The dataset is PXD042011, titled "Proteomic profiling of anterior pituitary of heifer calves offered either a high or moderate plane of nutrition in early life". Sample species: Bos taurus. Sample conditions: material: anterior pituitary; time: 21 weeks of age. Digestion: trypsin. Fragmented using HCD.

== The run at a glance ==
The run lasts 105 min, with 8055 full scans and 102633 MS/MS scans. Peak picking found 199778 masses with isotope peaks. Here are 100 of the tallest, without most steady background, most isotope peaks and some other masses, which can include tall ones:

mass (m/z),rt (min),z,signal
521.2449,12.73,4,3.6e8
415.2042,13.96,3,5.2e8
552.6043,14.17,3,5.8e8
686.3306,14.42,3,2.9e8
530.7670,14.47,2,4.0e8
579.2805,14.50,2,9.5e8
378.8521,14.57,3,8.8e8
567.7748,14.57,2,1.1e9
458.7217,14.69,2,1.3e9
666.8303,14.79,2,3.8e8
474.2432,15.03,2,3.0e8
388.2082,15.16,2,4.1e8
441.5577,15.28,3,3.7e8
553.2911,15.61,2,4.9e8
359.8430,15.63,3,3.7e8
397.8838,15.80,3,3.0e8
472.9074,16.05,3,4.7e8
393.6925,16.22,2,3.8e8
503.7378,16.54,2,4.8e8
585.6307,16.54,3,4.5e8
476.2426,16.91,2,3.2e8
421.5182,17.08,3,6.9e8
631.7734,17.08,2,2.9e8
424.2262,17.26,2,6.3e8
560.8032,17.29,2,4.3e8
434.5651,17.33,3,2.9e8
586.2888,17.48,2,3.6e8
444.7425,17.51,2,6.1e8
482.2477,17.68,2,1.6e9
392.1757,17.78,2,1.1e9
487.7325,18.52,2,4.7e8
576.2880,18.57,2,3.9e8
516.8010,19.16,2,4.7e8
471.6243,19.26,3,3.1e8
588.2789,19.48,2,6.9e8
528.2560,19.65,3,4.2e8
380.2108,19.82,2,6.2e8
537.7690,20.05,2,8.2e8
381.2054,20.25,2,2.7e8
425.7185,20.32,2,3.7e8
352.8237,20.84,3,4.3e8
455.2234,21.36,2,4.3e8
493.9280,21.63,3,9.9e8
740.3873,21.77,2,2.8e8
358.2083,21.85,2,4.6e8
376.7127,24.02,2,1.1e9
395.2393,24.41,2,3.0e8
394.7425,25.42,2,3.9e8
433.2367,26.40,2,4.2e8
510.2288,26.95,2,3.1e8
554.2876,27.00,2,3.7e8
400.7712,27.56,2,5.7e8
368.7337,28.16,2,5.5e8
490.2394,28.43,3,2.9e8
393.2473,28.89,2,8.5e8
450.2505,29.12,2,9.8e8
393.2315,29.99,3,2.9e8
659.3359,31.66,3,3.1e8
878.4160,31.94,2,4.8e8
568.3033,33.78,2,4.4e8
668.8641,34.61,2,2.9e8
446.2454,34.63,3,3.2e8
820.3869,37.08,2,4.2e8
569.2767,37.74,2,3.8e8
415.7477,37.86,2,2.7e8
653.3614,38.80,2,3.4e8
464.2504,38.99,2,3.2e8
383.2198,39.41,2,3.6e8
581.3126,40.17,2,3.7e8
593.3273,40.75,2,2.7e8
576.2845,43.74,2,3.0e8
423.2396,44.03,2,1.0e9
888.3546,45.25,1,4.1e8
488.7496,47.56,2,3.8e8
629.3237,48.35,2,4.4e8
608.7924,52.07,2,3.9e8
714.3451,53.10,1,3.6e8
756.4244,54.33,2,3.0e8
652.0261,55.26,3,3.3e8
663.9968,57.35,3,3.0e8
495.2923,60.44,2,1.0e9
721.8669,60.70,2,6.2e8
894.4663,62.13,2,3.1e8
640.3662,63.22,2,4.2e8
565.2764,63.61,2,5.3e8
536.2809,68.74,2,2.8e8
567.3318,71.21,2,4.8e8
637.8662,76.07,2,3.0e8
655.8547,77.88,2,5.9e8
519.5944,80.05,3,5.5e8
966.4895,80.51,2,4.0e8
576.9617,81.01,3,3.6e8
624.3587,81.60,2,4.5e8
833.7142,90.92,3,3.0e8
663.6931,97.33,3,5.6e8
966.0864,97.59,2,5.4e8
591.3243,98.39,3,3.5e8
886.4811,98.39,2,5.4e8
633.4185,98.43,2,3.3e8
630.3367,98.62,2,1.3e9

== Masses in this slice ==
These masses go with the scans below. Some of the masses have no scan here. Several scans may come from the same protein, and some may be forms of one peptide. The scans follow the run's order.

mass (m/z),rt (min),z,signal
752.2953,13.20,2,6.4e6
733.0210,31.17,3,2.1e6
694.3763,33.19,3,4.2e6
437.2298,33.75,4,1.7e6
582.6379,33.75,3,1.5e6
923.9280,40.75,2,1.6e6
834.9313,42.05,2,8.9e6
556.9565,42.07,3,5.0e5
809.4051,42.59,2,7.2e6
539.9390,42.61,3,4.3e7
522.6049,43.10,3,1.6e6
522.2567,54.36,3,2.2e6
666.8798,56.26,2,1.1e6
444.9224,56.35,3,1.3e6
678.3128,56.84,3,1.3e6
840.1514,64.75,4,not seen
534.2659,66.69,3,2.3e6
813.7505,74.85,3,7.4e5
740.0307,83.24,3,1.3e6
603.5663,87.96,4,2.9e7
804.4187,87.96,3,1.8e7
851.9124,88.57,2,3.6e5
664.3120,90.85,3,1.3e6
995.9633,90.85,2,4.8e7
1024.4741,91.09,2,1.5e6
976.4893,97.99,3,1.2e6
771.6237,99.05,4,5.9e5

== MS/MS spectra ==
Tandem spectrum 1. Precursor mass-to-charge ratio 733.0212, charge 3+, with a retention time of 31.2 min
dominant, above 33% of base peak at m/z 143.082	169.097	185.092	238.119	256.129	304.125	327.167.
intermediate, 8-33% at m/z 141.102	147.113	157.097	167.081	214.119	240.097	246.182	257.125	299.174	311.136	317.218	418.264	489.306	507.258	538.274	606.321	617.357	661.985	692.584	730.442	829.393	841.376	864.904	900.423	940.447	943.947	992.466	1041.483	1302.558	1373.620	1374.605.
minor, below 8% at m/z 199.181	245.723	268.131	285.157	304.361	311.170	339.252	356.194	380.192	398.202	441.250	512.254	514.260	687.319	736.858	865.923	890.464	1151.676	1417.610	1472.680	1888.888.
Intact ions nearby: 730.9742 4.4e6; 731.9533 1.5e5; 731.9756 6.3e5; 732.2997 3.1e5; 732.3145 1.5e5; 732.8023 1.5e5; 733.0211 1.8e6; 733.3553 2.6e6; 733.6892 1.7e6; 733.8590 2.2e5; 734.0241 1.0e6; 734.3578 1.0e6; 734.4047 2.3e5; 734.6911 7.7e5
What it could be:
* AAAPSAAGQVAC(+57.02)DHC(+57.02)LQATAVK, probability 99%
Assignments: 141.10 -> internal-AP-28; 143.08 -> b2; 147.11 -> y1; 157.10 -> internal-PS-28; 167.08 -> internal-PS-18; 169.10 -> internal-AP; 185.09 -> internal-PS; 214.12 -> b3; 238.12 -> internal-APS-18; 246.18 -> y2; 256.13 -> internal-APS; 257.13 -> internal-AGQ; 285.16 -> internal-GQV; 311.17 -> b4; 317.22 -> y3; 327.17 -> internal-AAPS; 356.19 -> internal-AGQV; 380.19 -> b5-18; 398.20 -> b5; 418.26 -> y4; 489.31 -> y5; 617.36 -> y6; 661.99 -> y19^3; 687.32 -> y12^2; 730.44 -> y7; 736.86 -> y13^2; 829.39 -> y15^2; 864.90 -> y16^2; 890.46 -> y8; 900.42 -> y17^2; 943.95 -> y18^2; 992.47 -> y19^2; 1373.62 -> y12; 1472.68 -> y13

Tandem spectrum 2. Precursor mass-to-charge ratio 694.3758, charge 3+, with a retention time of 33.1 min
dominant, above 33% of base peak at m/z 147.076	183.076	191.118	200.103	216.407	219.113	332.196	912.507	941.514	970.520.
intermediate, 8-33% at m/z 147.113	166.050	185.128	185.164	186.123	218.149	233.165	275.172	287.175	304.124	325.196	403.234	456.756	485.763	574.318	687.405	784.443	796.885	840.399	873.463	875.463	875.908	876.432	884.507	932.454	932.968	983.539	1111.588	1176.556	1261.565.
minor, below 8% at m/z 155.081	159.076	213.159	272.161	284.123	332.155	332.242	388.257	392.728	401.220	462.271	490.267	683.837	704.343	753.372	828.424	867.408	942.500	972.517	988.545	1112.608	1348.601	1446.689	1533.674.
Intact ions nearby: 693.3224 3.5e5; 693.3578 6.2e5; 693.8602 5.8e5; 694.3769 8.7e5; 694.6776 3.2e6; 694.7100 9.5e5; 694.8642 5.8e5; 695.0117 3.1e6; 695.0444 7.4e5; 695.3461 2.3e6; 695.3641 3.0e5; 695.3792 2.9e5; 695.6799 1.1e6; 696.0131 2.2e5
What it could be:
* AQPARPPPPAQPGEIGEAVAK, probability 99%
Assignments: 147.11 -> y1; 183.08 -> b2-17; 200.10 -> b2; 218.15 -> y2; 284.12 -> internal-PGE; 325.20 -> internal-PAR; 388.26 -> y4; 456.76 -> b9^2; 485.76 -> y10^2; 574.32 -> y6; 687.41 -> y7; 873.46 -> y9; 884.51 -> a9; 912.51 -> b9; 941.51 -> y19^2; 970.52 -> y10; 983.54 -> b10; 1111.59 -> b11

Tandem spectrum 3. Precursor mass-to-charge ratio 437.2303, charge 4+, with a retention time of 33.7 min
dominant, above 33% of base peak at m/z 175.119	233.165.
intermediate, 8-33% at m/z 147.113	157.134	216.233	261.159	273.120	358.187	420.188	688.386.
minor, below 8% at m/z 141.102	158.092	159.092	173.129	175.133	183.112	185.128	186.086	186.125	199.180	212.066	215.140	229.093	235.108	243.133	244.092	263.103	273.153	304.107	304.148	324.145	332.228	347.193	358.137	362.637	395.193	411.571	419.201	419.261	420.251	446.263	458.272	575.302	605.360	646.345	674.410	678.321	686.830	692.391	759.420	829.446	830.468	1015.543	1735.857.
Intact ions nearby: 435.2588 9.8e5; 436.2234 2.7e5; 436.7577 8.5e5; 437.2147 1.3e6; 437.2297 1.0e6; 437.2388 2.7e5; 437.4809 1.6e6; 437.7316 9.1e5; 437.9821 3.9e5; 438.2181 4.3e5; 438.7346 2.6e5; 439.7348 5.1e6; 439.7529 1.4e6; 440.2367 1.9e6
What it could be:
* IFINNEWHSSVSGKK, probability 99%
Assignments: 147.11 -> y1; 159.09 -> immonium W; 233.17 -> a2; 261.16 -> b2; 273.15 -> internal-SGK; 332.23 -> y3; 358.14 -> internal-NNE; 419.26 -> y4; 605.36 -> y6; 678.32 -> y12-17^2; 686.83 -> y12^2; 692.39 -> y7; 829.45 -> y8

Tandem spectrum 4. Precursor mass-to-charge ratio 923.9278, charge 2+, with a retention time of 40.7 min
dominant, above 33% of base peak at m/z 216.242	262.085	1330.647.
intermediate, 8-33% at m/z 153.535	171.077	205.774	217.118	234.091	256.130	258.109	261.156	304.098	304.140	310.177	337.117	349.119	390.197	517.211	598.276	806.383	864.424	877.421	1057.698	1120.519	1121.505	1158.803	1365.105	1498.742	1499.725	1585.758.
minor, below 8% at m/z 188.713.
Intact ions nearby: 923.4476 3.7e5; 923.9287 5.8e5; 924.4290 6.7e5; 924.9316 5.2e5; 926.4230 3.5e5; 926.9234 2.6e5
What it could be:
* TC(+57.02)SPAPLNEASTDLENK, probability 99%
Assignments: 234.09 -> a2; 256.13 -> internal-SPA; 261.16 -> y2; 262.09 -> b2; 349.12 -> b3; 390.20 -> y3; 517.21 -> b5; 806.38 -> y7; 877.42 -> y8; 1120.52 -> y10; 1330.65 -> y12; 1498.74 -> y14; 1585.76 -> y15

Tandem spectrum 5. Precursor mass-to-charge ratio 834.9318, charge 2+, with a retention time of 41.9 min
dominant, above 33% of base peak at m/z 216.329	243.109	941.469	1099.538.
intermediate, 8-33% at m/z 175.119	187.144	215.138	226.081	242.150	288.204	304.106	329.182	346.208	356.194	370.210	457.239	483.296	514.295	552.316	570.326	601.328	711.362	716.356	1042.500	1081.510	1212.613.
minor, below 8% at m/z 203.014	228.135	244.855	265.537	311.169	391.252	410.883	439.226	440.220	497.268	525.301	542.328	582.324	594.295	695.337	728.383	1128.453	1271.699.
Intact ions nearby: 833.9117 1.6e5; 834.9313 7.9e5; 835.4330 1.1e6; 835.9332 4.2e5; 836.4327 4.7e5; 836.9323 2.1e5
What it could be:
* TLNQLGTPQDSPELR, probability 99%
Assignments: 175.12 -> y1; 187.14 -> a2; 215.14 -> b2; 228.14 -> internal-LN; 242.15 -> internal-QL; 243.11 -> internal-NQ; 288.20 -> y2; 311.17 -> b3-18; 329.18 -> b3; 356.19 -> internal-LNQ; 439.23 -> b4-18; 440.22 -> b4-17; 457.24 -> b4; 497.27 -> y4-17; 514.30 -> y4; 542.33 -> a5; 552.32 -> b5-18; 570.33 -> b5; 601.33 -> y5; 711.36 -> b7-17; 716.36 -> y6; 728.38 -> b7; 941.47 -> y8; 1042.50 -> y9; 1081.51 -> y10-18; 1099.54 -> y10; 1212.61 -> y11

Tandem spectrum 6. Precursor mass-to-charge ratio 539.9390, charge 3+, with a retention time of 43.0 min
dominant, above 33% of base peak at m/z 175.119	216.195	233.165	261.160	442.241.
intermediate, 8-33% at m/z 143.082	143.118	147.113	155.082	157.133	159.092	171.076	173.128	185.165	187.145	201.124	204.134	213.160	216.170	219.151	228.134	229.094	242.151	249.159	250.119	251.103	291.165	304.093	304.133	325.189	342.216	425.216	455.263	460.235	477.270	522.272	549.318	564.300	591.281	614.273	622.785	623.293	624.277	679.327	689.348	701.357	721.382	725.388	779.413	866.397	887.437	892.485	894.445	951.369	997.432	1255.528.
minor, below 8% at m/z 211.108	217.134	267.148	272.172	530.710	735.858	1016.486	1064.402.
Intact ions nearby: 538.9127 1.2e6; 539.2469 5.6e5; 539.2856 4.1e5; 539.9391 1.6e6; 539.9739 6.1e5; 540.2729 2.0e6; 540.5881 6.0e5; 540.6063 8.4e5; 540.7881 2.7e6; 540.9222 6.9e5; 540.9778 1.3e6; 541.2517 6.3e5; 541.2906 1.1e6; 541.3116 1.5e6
Relative to scan 3, this peptide measures about 128.10 Da lighter. The peaks in common include scan 3's b2 and y1. Moved by the same mass: scan 3's y3 to 204.13 (y2 here), y4 to 291.17 (y3 here), y6 to 477.27 (y5 here), y7 to 564.30 (y6 here), y8 to 701.36 (y7 here).
What it could be:
* IFINNEWHSSVSGK, probability 99%
Assignments: 147.11 -> y1; 159.09 -> immonium W; 204.13 -> y2; 233.17 -> a2; 261.16 -> b2; 291.17 -> y3; 477.27 -> y5; 564.30 -> y6; 614.27 -> y11-17^2; 622.79 -> y11^2; 679.33 -> y12^2; 701.36 -> y7; 887.44 -> y8; 1016.49 -> y9

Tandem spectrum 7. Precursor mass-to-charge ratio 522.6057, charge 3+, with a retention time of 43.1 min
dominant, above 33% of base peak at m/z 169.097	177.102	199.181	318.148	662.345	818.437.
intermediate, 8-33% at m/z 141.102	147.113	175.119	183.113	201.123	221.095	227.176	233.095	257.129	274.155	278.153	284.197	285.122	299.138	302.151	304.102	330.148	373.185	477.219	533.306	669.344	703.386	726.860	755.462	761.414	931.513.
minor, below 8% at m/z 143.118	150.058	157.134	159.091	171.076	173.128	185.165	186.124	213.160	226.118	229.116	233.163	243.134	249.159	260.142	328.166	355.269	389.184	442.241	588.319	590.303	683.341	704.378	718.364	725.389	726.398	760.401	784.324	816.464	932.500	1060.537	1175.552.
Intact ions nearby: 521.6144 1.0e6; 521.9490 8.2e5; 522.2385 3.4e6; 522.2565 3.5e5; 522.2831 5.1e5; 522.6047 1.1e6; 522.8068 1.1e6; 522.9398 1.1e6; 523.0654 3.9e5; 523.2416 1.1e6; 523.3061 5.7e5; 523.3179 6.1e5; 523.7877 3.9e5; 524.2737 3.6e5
What it could be:
* LDQLRQEYLEMK, probability 90%
Assignments: 147.11 -> y1; 201.12 -> a2; 229.12 -> b2; 260.14 -> y2-18; 278.15 -> y2; 389.18 -> y3-18; 669.34 -> y10^2; 683.34 -> y5; 726.86 -> y11^2

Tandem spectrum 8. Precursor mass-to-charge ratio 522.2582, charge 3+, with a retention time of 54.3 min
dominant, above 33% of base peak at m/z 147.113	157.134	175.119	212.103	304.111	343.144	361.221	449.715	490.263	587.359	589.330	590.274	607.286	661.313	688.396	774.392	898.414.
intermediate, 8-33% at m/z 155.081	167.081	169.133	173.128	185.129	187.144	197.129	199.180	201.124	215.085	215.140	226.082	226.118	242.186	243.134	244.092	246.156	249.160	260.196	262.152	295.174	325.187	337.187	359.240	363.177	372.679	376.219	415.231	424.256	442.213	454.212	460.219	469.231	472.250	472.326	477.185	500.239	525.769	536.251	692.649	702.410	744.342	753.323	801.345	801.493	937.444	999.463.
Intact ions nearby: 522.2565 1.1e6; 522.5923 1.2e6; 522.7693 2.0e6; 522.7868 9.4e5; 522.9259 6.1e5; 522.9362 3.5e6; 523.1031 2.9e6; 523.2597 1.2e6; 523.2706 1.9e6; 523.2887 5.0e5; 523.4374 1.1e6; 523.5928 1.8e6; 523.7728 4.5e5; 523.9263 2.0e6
What it could be: no confident match

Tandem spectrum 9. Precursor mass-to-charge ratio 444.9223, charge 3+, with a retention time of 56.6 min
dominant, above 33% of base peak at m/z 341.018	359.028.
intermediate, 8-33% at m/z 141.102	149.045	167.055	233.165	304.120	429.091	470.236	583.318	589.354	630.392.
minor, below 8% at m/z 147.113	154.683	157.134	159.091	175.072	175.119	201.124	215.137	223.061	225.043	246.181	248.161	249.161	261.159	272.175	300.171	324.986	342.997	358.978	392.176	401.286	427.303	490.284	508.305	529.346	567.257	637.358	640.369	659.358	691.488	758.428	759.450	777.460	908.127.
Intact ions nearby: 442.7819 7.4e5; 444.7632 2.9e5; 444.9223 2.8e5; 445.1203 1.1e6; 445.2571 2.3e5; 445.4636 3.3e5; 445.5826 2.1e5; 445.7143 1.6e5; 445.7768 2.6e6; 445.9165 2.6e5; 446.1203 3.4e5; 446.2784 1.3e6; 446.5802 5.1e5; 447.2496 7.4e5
What it could be:
* SRPELLEYVVK, probability 90%
Assignments: 147.11 -> y1; 246.18 -> y2; 470.24 -> b4; 508.31 -> y4; 583.32 -> b5; 637.36 -> y5

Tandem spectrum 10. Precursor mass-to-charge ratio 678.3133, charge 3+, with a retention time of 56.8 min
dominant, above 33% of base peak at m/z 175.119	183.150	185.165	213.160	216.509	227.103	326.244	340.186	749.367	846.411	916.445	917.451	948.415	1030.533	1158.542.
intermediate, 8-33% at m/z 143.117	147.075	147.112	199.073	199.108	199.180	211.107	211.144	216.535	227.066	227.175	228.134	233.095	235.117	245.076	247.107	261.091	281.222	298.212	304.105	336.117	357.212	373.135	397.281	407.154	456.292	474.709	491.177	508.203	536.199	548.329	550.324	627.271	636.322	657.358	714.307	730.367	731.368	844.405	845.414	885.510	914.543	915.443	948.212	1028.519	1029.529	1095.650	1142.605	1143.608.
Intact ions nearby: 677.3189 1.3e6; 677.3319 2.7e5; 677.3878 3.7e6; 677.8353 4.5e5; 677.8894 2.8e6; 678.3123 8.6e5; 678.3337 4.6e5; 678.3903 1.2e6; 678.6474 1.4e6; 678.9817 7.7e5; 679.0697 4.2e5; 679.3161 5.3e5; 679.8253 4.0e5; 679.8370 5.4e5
What it could be:
* GAEDYPELPIPHSYSSDR, probability 90%
Assignments: 175.12 -> y1; 340.19 -> internal-PEL; 373.14 -> b4; 474.71 -> y8^2; 508.20 -> a5; 536.20 -> b5; 550.32 -> internal-PELPI; 627.27 -> y5; 636.32 -> y11^2; 714.31 -> y6; 749.37 -> y13^2; 948.42 -> y8; 1158.54 -> y10
Probably co-isolated: LVILANNC(+57.02)PALR [z=2] - 213.16 -> b2; 326.24 -> b3; 456.29 -> y4; 730.37 -> y6; 844.41 -> y7; 915.44 -> y8

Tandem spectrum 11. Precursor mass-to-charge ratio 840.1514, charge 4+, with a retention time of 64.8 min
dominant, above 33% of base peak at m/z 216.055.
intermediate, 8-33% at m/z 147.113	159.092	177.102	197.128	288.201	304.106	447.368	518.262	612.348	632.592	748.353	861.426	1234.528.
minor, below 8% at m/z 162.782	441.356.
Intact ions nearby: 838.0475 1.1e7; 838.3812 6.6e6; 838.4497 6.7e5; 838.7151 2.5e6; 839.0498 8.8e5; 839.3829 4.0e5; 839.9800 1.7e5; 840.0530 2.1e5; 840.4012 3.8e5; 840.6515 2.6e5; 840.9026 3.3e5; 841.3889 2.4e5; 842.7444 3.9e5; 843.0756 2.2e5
What it could be:
* ERNLVSWESQTQPQAQLQDEEITEDDLR, probability 60%
Assignments: 159.09 -> immonium W; 288.20 -> y2; 518.26 -> y4; 612.35 -> b5; 748.35 -> y6; 861.43 -> y7; 1234.53 -> y10

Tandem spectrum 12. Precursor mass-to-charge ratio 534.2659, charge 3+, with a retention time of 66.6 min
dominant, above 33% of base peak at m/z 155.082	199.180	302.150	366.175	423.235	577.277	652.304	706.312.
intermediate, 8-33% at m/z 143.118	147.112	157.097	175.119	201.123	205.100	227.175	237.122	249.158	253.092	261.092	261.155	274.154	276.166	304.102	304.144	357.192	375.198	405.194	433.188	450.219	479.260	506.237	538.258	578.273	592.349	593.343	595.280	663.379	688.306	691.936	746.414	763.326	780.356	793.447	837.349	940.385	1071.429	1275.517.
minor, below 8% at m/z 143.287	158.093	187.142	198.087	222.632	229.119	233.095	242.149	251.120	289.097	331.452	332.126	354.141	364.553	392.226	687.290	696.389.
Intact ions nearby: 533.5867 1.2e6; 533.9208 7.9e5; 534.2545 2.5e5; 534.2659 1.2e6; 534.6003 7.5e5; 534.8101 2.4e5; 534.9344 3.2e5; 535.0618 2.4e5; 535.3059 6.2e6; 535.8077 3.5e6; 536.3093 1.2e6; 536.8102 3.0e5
What it could be:
* DHLLLATMEAMNGGK, probability 99%
Assignments: 147.11 -> y1; 253.09 -> b2; 261.16 -> y3; 332.13 -> internal-MEA; 366.18 -> b3; 375.20 -> y4; 479.26 -> b4; 506.24 -> y5; 577.28 -> y6; 592.35 -> b5; 663.38 -> b6; 688.31 -> y7-18; 706.31 -> y7; 746.41 -> b7-18; 837.35 -> y8
Probably co-isolated: IIPGFMC(+57.02)QGGDFTR [z=3] - 175.12 -> y1; 227.18 -> b2; 276.17 -> y2; 423.24 -> y3; 538.26 -> y4; 595.28 -> y5; 652.30 -> y6; 780.36 -> y7; 940.39 -> y8; 1071.43 -> y9; 1275.52 -> y11

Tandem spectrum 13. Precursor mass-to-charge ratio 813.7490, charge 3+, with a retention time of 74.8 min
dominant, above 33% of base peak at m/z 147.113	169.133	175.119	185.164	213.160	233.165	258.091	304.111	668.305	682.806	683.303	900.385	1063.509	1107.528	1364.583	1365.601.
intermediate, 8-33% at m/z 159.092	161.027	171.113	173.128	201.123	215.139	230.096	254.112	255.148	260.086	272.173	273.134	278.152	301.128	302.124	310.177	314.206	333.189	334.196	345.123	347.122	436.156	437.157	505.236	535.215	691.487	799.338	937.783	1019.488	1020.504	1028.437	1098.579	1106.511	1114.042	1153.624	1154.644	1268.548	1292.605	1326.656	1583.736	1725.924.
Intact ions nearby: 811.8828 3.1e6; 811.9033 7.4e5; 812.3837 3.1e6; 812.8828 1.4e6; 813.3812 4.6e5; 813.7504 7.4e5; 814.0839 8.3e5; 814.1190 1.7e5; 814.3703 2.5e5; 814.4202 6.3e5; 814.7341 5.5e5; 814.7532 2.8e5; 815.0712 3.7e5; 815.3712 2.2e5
What it could be:
* VLTPVIFREENLQTMYSQDR, probability 90%
Assignments: 175.12 -> y1; 185.16 -> a2; 213.16 -> b2; 314.21 -> b3; 505.24 -> y4; 799.34 -> y6; 900.39 -> y7; 1028.44 -> y8; 1063.51 -> y17^2; 1114.04 -> y18^2

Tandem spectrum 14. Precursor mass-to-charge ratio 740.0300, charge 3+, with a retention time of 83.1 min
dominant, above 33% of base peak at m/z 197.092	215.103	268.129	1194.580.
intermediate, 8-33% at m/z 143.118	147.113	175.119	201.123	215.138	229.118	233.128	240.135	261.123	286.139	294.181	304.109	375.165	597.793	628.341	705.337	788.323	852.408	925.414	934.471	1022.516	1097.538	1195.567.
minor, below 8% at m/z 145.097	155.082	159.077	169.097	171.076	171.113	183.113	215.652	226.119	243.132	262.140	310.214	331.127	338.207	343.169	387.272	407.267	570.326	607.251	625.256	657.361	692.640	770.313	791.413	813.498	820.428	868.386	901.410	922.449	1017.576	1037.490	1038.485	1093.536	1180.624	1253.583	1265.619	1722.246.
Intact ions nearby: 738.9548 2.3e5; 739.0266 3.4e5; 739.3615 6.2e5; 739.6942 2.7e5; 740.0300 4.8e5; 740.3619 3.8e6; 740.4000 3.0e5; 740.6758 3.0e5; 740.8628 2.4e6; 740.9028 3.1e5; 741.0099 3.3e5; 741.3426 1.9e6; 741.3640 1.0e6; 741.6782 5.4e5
What it could be:
* RAN(+0.98)NTFYGLSAGIFTNDIDK, probability 75%
* RANN(+0.98)TFYGLSAGIFTNDIDK, probability 10%
Assignments, taking the likeliest candidate: 147.11 -> y1; 262.14 -> y2; 343.17 -> b3; 705.34 -> b6; 852.41 -> y7; 868.39 -> b7; 922.45 -> b17^2; 925.41 -> b8; 1022.52 -> y9; 1038.49 -> b9; 1093.54 -> y10; 1253.58 -> b12

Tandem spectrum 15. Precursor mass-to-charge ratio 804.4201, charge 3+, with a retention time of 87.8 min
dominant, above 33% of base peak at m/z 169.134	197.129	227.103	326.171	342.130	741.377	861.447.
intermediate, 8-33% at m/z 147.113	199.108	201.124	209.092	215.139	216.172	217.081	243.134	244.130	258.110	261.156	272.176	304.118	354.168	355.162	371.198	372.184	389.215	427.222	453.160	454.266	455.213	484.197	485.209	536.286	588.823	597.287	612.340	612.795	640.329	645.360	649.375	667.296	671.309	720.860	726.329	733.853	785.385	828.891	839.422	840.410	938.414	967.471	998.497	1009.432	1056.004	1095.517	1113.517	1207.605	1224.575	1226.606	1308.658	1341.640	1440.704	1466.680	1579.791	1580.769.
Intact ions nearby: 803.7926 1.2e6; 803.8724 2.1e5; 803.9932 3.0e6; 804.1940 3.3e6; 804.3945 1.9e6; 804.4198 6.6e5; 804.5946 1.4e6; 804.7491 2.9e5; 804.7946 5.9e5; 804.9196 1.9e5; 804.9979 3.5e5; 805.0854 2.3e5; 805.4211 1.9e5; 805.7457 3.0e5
What it could be:
* LADLIERDHLLLATMEAMNGGK, probability 90%
Assignments: 147.11 -> y1; 244.13 -> y3-17; 261.16 -> y3; 588.82 -> b10^2; 645.36 -> b11^2; 938.41 -> y9; 1009.43 -> y10

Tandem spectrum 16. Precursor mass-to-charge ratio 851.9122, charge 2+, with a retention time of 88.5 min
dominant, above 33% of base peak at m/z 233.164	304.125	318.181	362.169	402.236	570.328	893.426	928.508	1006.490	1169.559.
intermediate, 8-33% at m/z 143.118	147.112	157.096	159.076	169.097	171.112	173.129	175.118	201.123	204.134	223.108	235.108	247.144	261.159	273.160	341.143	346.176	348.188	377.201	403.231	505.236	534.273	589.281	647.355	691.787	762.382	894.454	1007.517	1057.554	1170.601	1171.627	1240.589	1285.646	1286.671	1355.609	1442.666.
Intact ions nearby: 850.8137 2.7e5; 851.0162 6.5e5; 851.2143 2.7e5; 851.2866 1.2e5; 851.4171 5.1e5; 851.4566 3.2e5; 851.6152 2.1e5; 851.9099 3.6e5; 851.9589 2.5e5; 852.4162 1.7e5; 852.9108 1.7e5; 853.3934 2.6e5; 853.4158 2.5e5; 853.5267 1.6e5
What it could be:
* LFSN(+0.98)AYLMDLGGC(+57.02)IK, probability 98%
Assignments: 147.11 -> y1; 233.16 -> a2; 261.16 -> b2; 348.19 -> b3; 534.27 -> y5; 647.36 -> y6; 762.38 -> y7; 893.43 -> y8; 1006.49 -> y9; 1169.56 -> b10; 1240.59 -> y11; 1355.61 -> y12; 1442.67 -> y13

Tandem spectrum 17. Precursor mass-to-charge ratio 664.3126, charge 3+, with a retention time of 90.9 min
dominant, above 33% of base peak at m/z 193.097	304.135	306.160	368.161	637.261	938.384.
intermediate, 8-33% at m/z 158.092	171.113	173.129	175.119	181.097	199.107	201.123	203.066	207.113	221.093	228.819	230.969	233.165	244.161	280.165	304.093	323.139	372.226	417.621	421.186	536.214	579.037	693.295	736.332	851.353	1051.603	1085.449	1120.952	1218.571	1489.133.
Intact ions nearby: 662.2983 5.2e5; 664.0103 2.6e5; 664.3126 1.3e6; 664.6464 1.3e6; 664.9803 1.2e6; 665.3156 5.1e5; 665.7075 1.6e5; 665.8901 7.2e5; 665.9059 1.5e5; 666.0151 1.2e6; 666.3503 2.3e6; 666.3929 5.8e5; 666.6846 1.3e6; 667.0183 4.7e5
What it could be:
* GYFIQPTVFSDVTDDMR, probability 99%
Assignments: 158.09 -> y1-17; 171.11 -> internal-PT-28; 173.13 -> internal-TV-28; 175.12 -> y1; 181.10 -> internal-PT-18; 193.10 -> a2; 199.11 -> internal-PT; 201.12 -> internal-TV; 203.07 -> internal-SD; 221.09 -> b2; 306.16 -> y2; 368.16 -> b3; 421.19 -> y3; 536.21 -> y4; 637.26 -> y5; 736.33 -> y6; 851.35 -> y7; 938.38 -> y8; 1085.45 -> y9

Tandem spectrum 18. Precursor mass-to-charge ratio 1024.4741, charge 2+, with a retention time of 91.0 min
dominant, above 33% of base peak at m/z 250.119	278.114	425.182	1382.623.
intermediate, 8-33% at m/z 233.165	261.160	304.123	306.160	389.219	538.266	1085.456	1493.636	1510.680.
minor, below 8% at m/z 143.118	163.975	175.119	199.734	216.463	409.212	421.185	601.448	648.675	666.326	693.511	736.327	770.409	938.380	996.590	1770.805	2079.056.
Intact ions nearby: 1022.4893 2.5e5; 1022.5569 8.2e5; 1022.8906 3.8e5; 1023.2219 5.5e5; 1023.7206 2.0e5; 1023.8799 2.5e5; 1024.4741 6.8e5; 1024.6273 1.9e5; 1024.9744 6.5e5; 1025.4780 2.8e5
Compared with scan 17, this peptide measures about 57.02 Da heavier. The peaks in common include scan 17's y1, y2, y3, y6, y8 and y9. Shifted by that mass: scan 17's b2 to 278.11, b3 to 425.18.
What it could be:
* (+57.02)-GYFIQPTVFSDVTDDMR, probability 75%
Assignments: 175.12 -> y1; 233.17 -> internal-FI-28; 250.12 -> a2; 261.16 -> internal-FI; 278.11 -> b2; 306.16 -> y2; 389.22 -> internal-FIQ; 421.19 -> y3; 425.18 -> b3; 538.27 -> b4; 666.33 -> b5; 736.33 -> y6; 938.38 -> y8; 1085.46 -> y9; 1382.62 -> y12; 1510.68 -> y13

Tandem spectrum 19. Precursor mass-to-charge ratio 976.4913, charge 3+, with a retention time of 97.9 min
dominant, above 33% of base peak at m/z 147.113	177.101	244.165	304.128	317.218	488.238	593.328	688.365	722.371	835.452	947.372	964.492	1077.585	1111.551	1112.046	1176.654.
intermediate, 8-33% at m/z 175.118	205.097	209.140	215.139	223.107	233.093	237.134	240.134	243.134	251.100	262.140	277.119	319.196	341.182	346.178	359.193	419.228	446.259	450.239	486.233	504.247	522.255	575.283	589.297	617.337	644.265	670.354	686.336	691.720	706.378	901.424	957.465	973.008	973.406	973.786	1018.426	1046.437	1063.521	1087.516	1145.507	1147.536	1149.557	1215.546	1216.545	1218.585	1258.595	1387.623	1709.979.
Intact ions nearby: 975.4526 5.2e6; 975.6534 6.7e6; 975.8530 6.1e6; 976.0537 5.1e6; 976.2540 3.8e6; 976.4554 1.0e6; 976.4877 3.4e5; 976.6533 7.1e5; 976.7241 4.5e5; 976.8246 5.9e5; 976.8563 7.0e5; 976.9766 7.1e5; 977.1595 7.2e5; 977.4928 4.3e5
What it could be:
* GTVTYIAPPGNYDTSDVVLELEFEGIK, probability 90%
Assignments: 147.11 -> y1; 240.13 -> b3-18; 317.22 -> y3; 341.18 -> b4-18; 359.19 -> b4; 446.26 -> y4; 504.25 -> b5-18; 522.26 -> b5; 593.33 -> y5; 617.34 -> b6-18; 644.27 -> internal-PPGNYD; 688.37 -> b7-18; 706.38 -> b7; 722.37 -> y6; 835.45 -> y7; 964.49 -> y8; 1077.59 -> y9; 1111.55 -> y20^2; 1112.05 -> y20^2+i; 1176.65 -> y10

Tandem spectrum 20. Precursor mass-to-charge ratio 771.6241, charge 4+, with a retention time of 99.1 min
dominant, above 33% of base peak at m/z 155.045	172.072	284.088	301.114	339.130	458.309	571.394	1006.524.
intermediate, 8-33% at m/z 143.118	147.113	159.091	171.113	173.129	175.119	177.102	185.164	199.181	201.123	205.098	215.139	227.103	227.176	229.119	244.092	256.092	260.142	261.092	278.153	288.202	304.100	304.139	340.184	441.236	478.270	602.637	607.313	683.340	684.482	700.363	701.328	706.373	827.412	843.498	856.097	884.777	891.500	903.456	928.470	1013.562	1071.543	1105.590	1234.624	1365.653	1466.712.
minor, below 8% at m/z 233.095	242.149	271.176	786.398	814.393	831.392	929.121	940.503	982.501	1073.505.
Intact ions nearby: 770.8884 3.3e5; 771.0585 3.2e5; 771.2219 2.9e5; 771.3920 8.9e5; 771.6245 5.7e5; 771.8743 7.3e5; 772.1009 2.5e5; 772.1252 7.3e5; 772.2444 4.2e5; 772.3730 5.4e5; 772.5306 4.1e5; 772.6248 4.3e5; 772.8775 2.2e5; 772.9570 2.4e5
What it could be:
* GNEMSEVLRDFPELTMEVDGKVESIMK, probability 99%
Assignments: 147.11 -> y1; 155.05 -> b2-17; 172.07 -> b2; 260.14 -> y2-18; 278.15 -> y2; 284.09 -> b3-17; 301.11 -> b3; 340.18 -> internal-PEL; 441.24 -> internal-PELT; 478.27 -> y4; 602.64 -> y16^3; 607.31 -> y5; 683.34 -> y12^2; 706.37 -> y6; 884.78 -> y23^3; 891.50 -> y8; 903.46 -> y16^2; 928.47 -> y24^3; 1006.52 -> y9; 1105.59 -> y10; 1234.62 -> y11; 1466.71 -> y13

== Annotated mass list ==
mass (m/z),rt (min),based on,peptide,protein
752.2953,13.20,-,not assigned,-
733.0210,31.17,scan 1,AAAPSAAGQVAC(+57.02)DHC(+57.02)LQATAVK,TRIM25
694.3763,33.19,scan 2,AQPARPPPPAQPGEIGEAVAK,SORBS2
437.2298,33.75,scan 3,IFINNEWHSSVSGKK,ALDH1A1
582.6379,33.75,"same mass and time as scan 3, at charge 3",IFINNEWHSSVSGKK,ALDH1A1
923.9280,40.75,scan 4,TC(+57.02)SPAPLNEASTDLENK,TRIM25
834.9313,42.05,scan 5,TLNQLGTPQDSPELR,STX7
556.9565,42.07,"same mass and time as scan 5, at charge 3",TLNQLGTPQDSPELR,STX7
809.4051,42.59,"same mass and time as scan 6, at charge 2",IFINNEWHSSVSGK,ALDH1A1
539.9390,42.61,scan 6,IFINNEWHSSVSGK,ALDH1A1
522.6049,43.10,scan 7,LDQLRQEYLEMK,TRIM25
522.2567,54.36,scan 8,not assigned,-
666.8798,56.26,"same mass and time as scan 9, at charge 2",SRPELLEYVVK,TRIM25
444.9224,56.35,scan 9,SRPELLEYVVK,TRIM25
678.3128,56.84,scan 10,GAEDYPELPIPHSYSSDR,SORBS2
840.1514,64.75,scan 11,ERNLVSWESQTQPQAQLQDEEITEDDLR (uncertain),"STX7, if the peptide is right"
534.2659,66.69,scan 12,DHLLLATMEAMNGGK,ALDH1A1
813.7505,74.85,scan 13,VLTPVIFREENLQTMYSQDR,MRPS22
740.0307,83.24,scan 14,RAN(+0.98)NTFYGLSAGIFTNDIDK (site uncertain),ALDH1A1
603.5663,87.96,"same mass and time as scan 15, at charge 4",LADLIERDHLLLATMEAMNGGK,ALDH1A1
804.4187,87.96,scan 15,LADLIERDHLLLATMEAMNGGK,ALDH1A1
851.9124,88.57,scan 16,LFSN(+0.98)AYLMDLGGC(+57.02)IK,ALDH1A1
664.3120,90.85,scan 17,GYFIQPTVFSDVTDDMR,ALDH1A1
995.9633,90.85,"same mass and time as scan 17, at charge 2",GYFIQPTVFSDVTDDMR,ALDH1A1
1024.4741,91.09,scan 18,(+57.02)-GYFIQPTVFSDVTDDMR (uncertain),"ALDH1A1, if the peptide is right"
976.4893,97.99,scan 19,GTVTYIAPPGNYDTSDVVLELEFEGIK,ATP6V1A
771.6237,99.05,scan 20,GNEMSEVLRDFPELTMEVDGKVESIMK,ATP6V1A

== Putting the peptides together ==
- Scans 1, 4, 7 and 9: 4 peptides of E3 ubiquitin/ISG15 ligase TRIM25 (TRIM25, A6QLA8). These scans cover residues 97-118, 186-202, 239-250 and 449-459 of its 631 residues.
- Scans 2 and 10: 2 peptides of Sorbin and SH3 domain containing 2 (SORBS2, A0AAA9TK61). These scans cover residues 830-850 and 908-925 of its 1005 residues.
- Scans 3, 6, 12, 14, 15, 16 and 17: 7 peptides of Aldehyde dehydrogenase 1A1 (ALDH1A1, P48644). These scans cover residues 23-37, 92-128, 379-395 and 420-439 of its 501 residues. Scan 18 may belong here too.
- Scans 19 and 20: 2 peptides of V-type proton ATPase catalytic subunit A (ATP6V1A, P31404). These scans cover residues 174-200 and 281-307 of its 617 residues.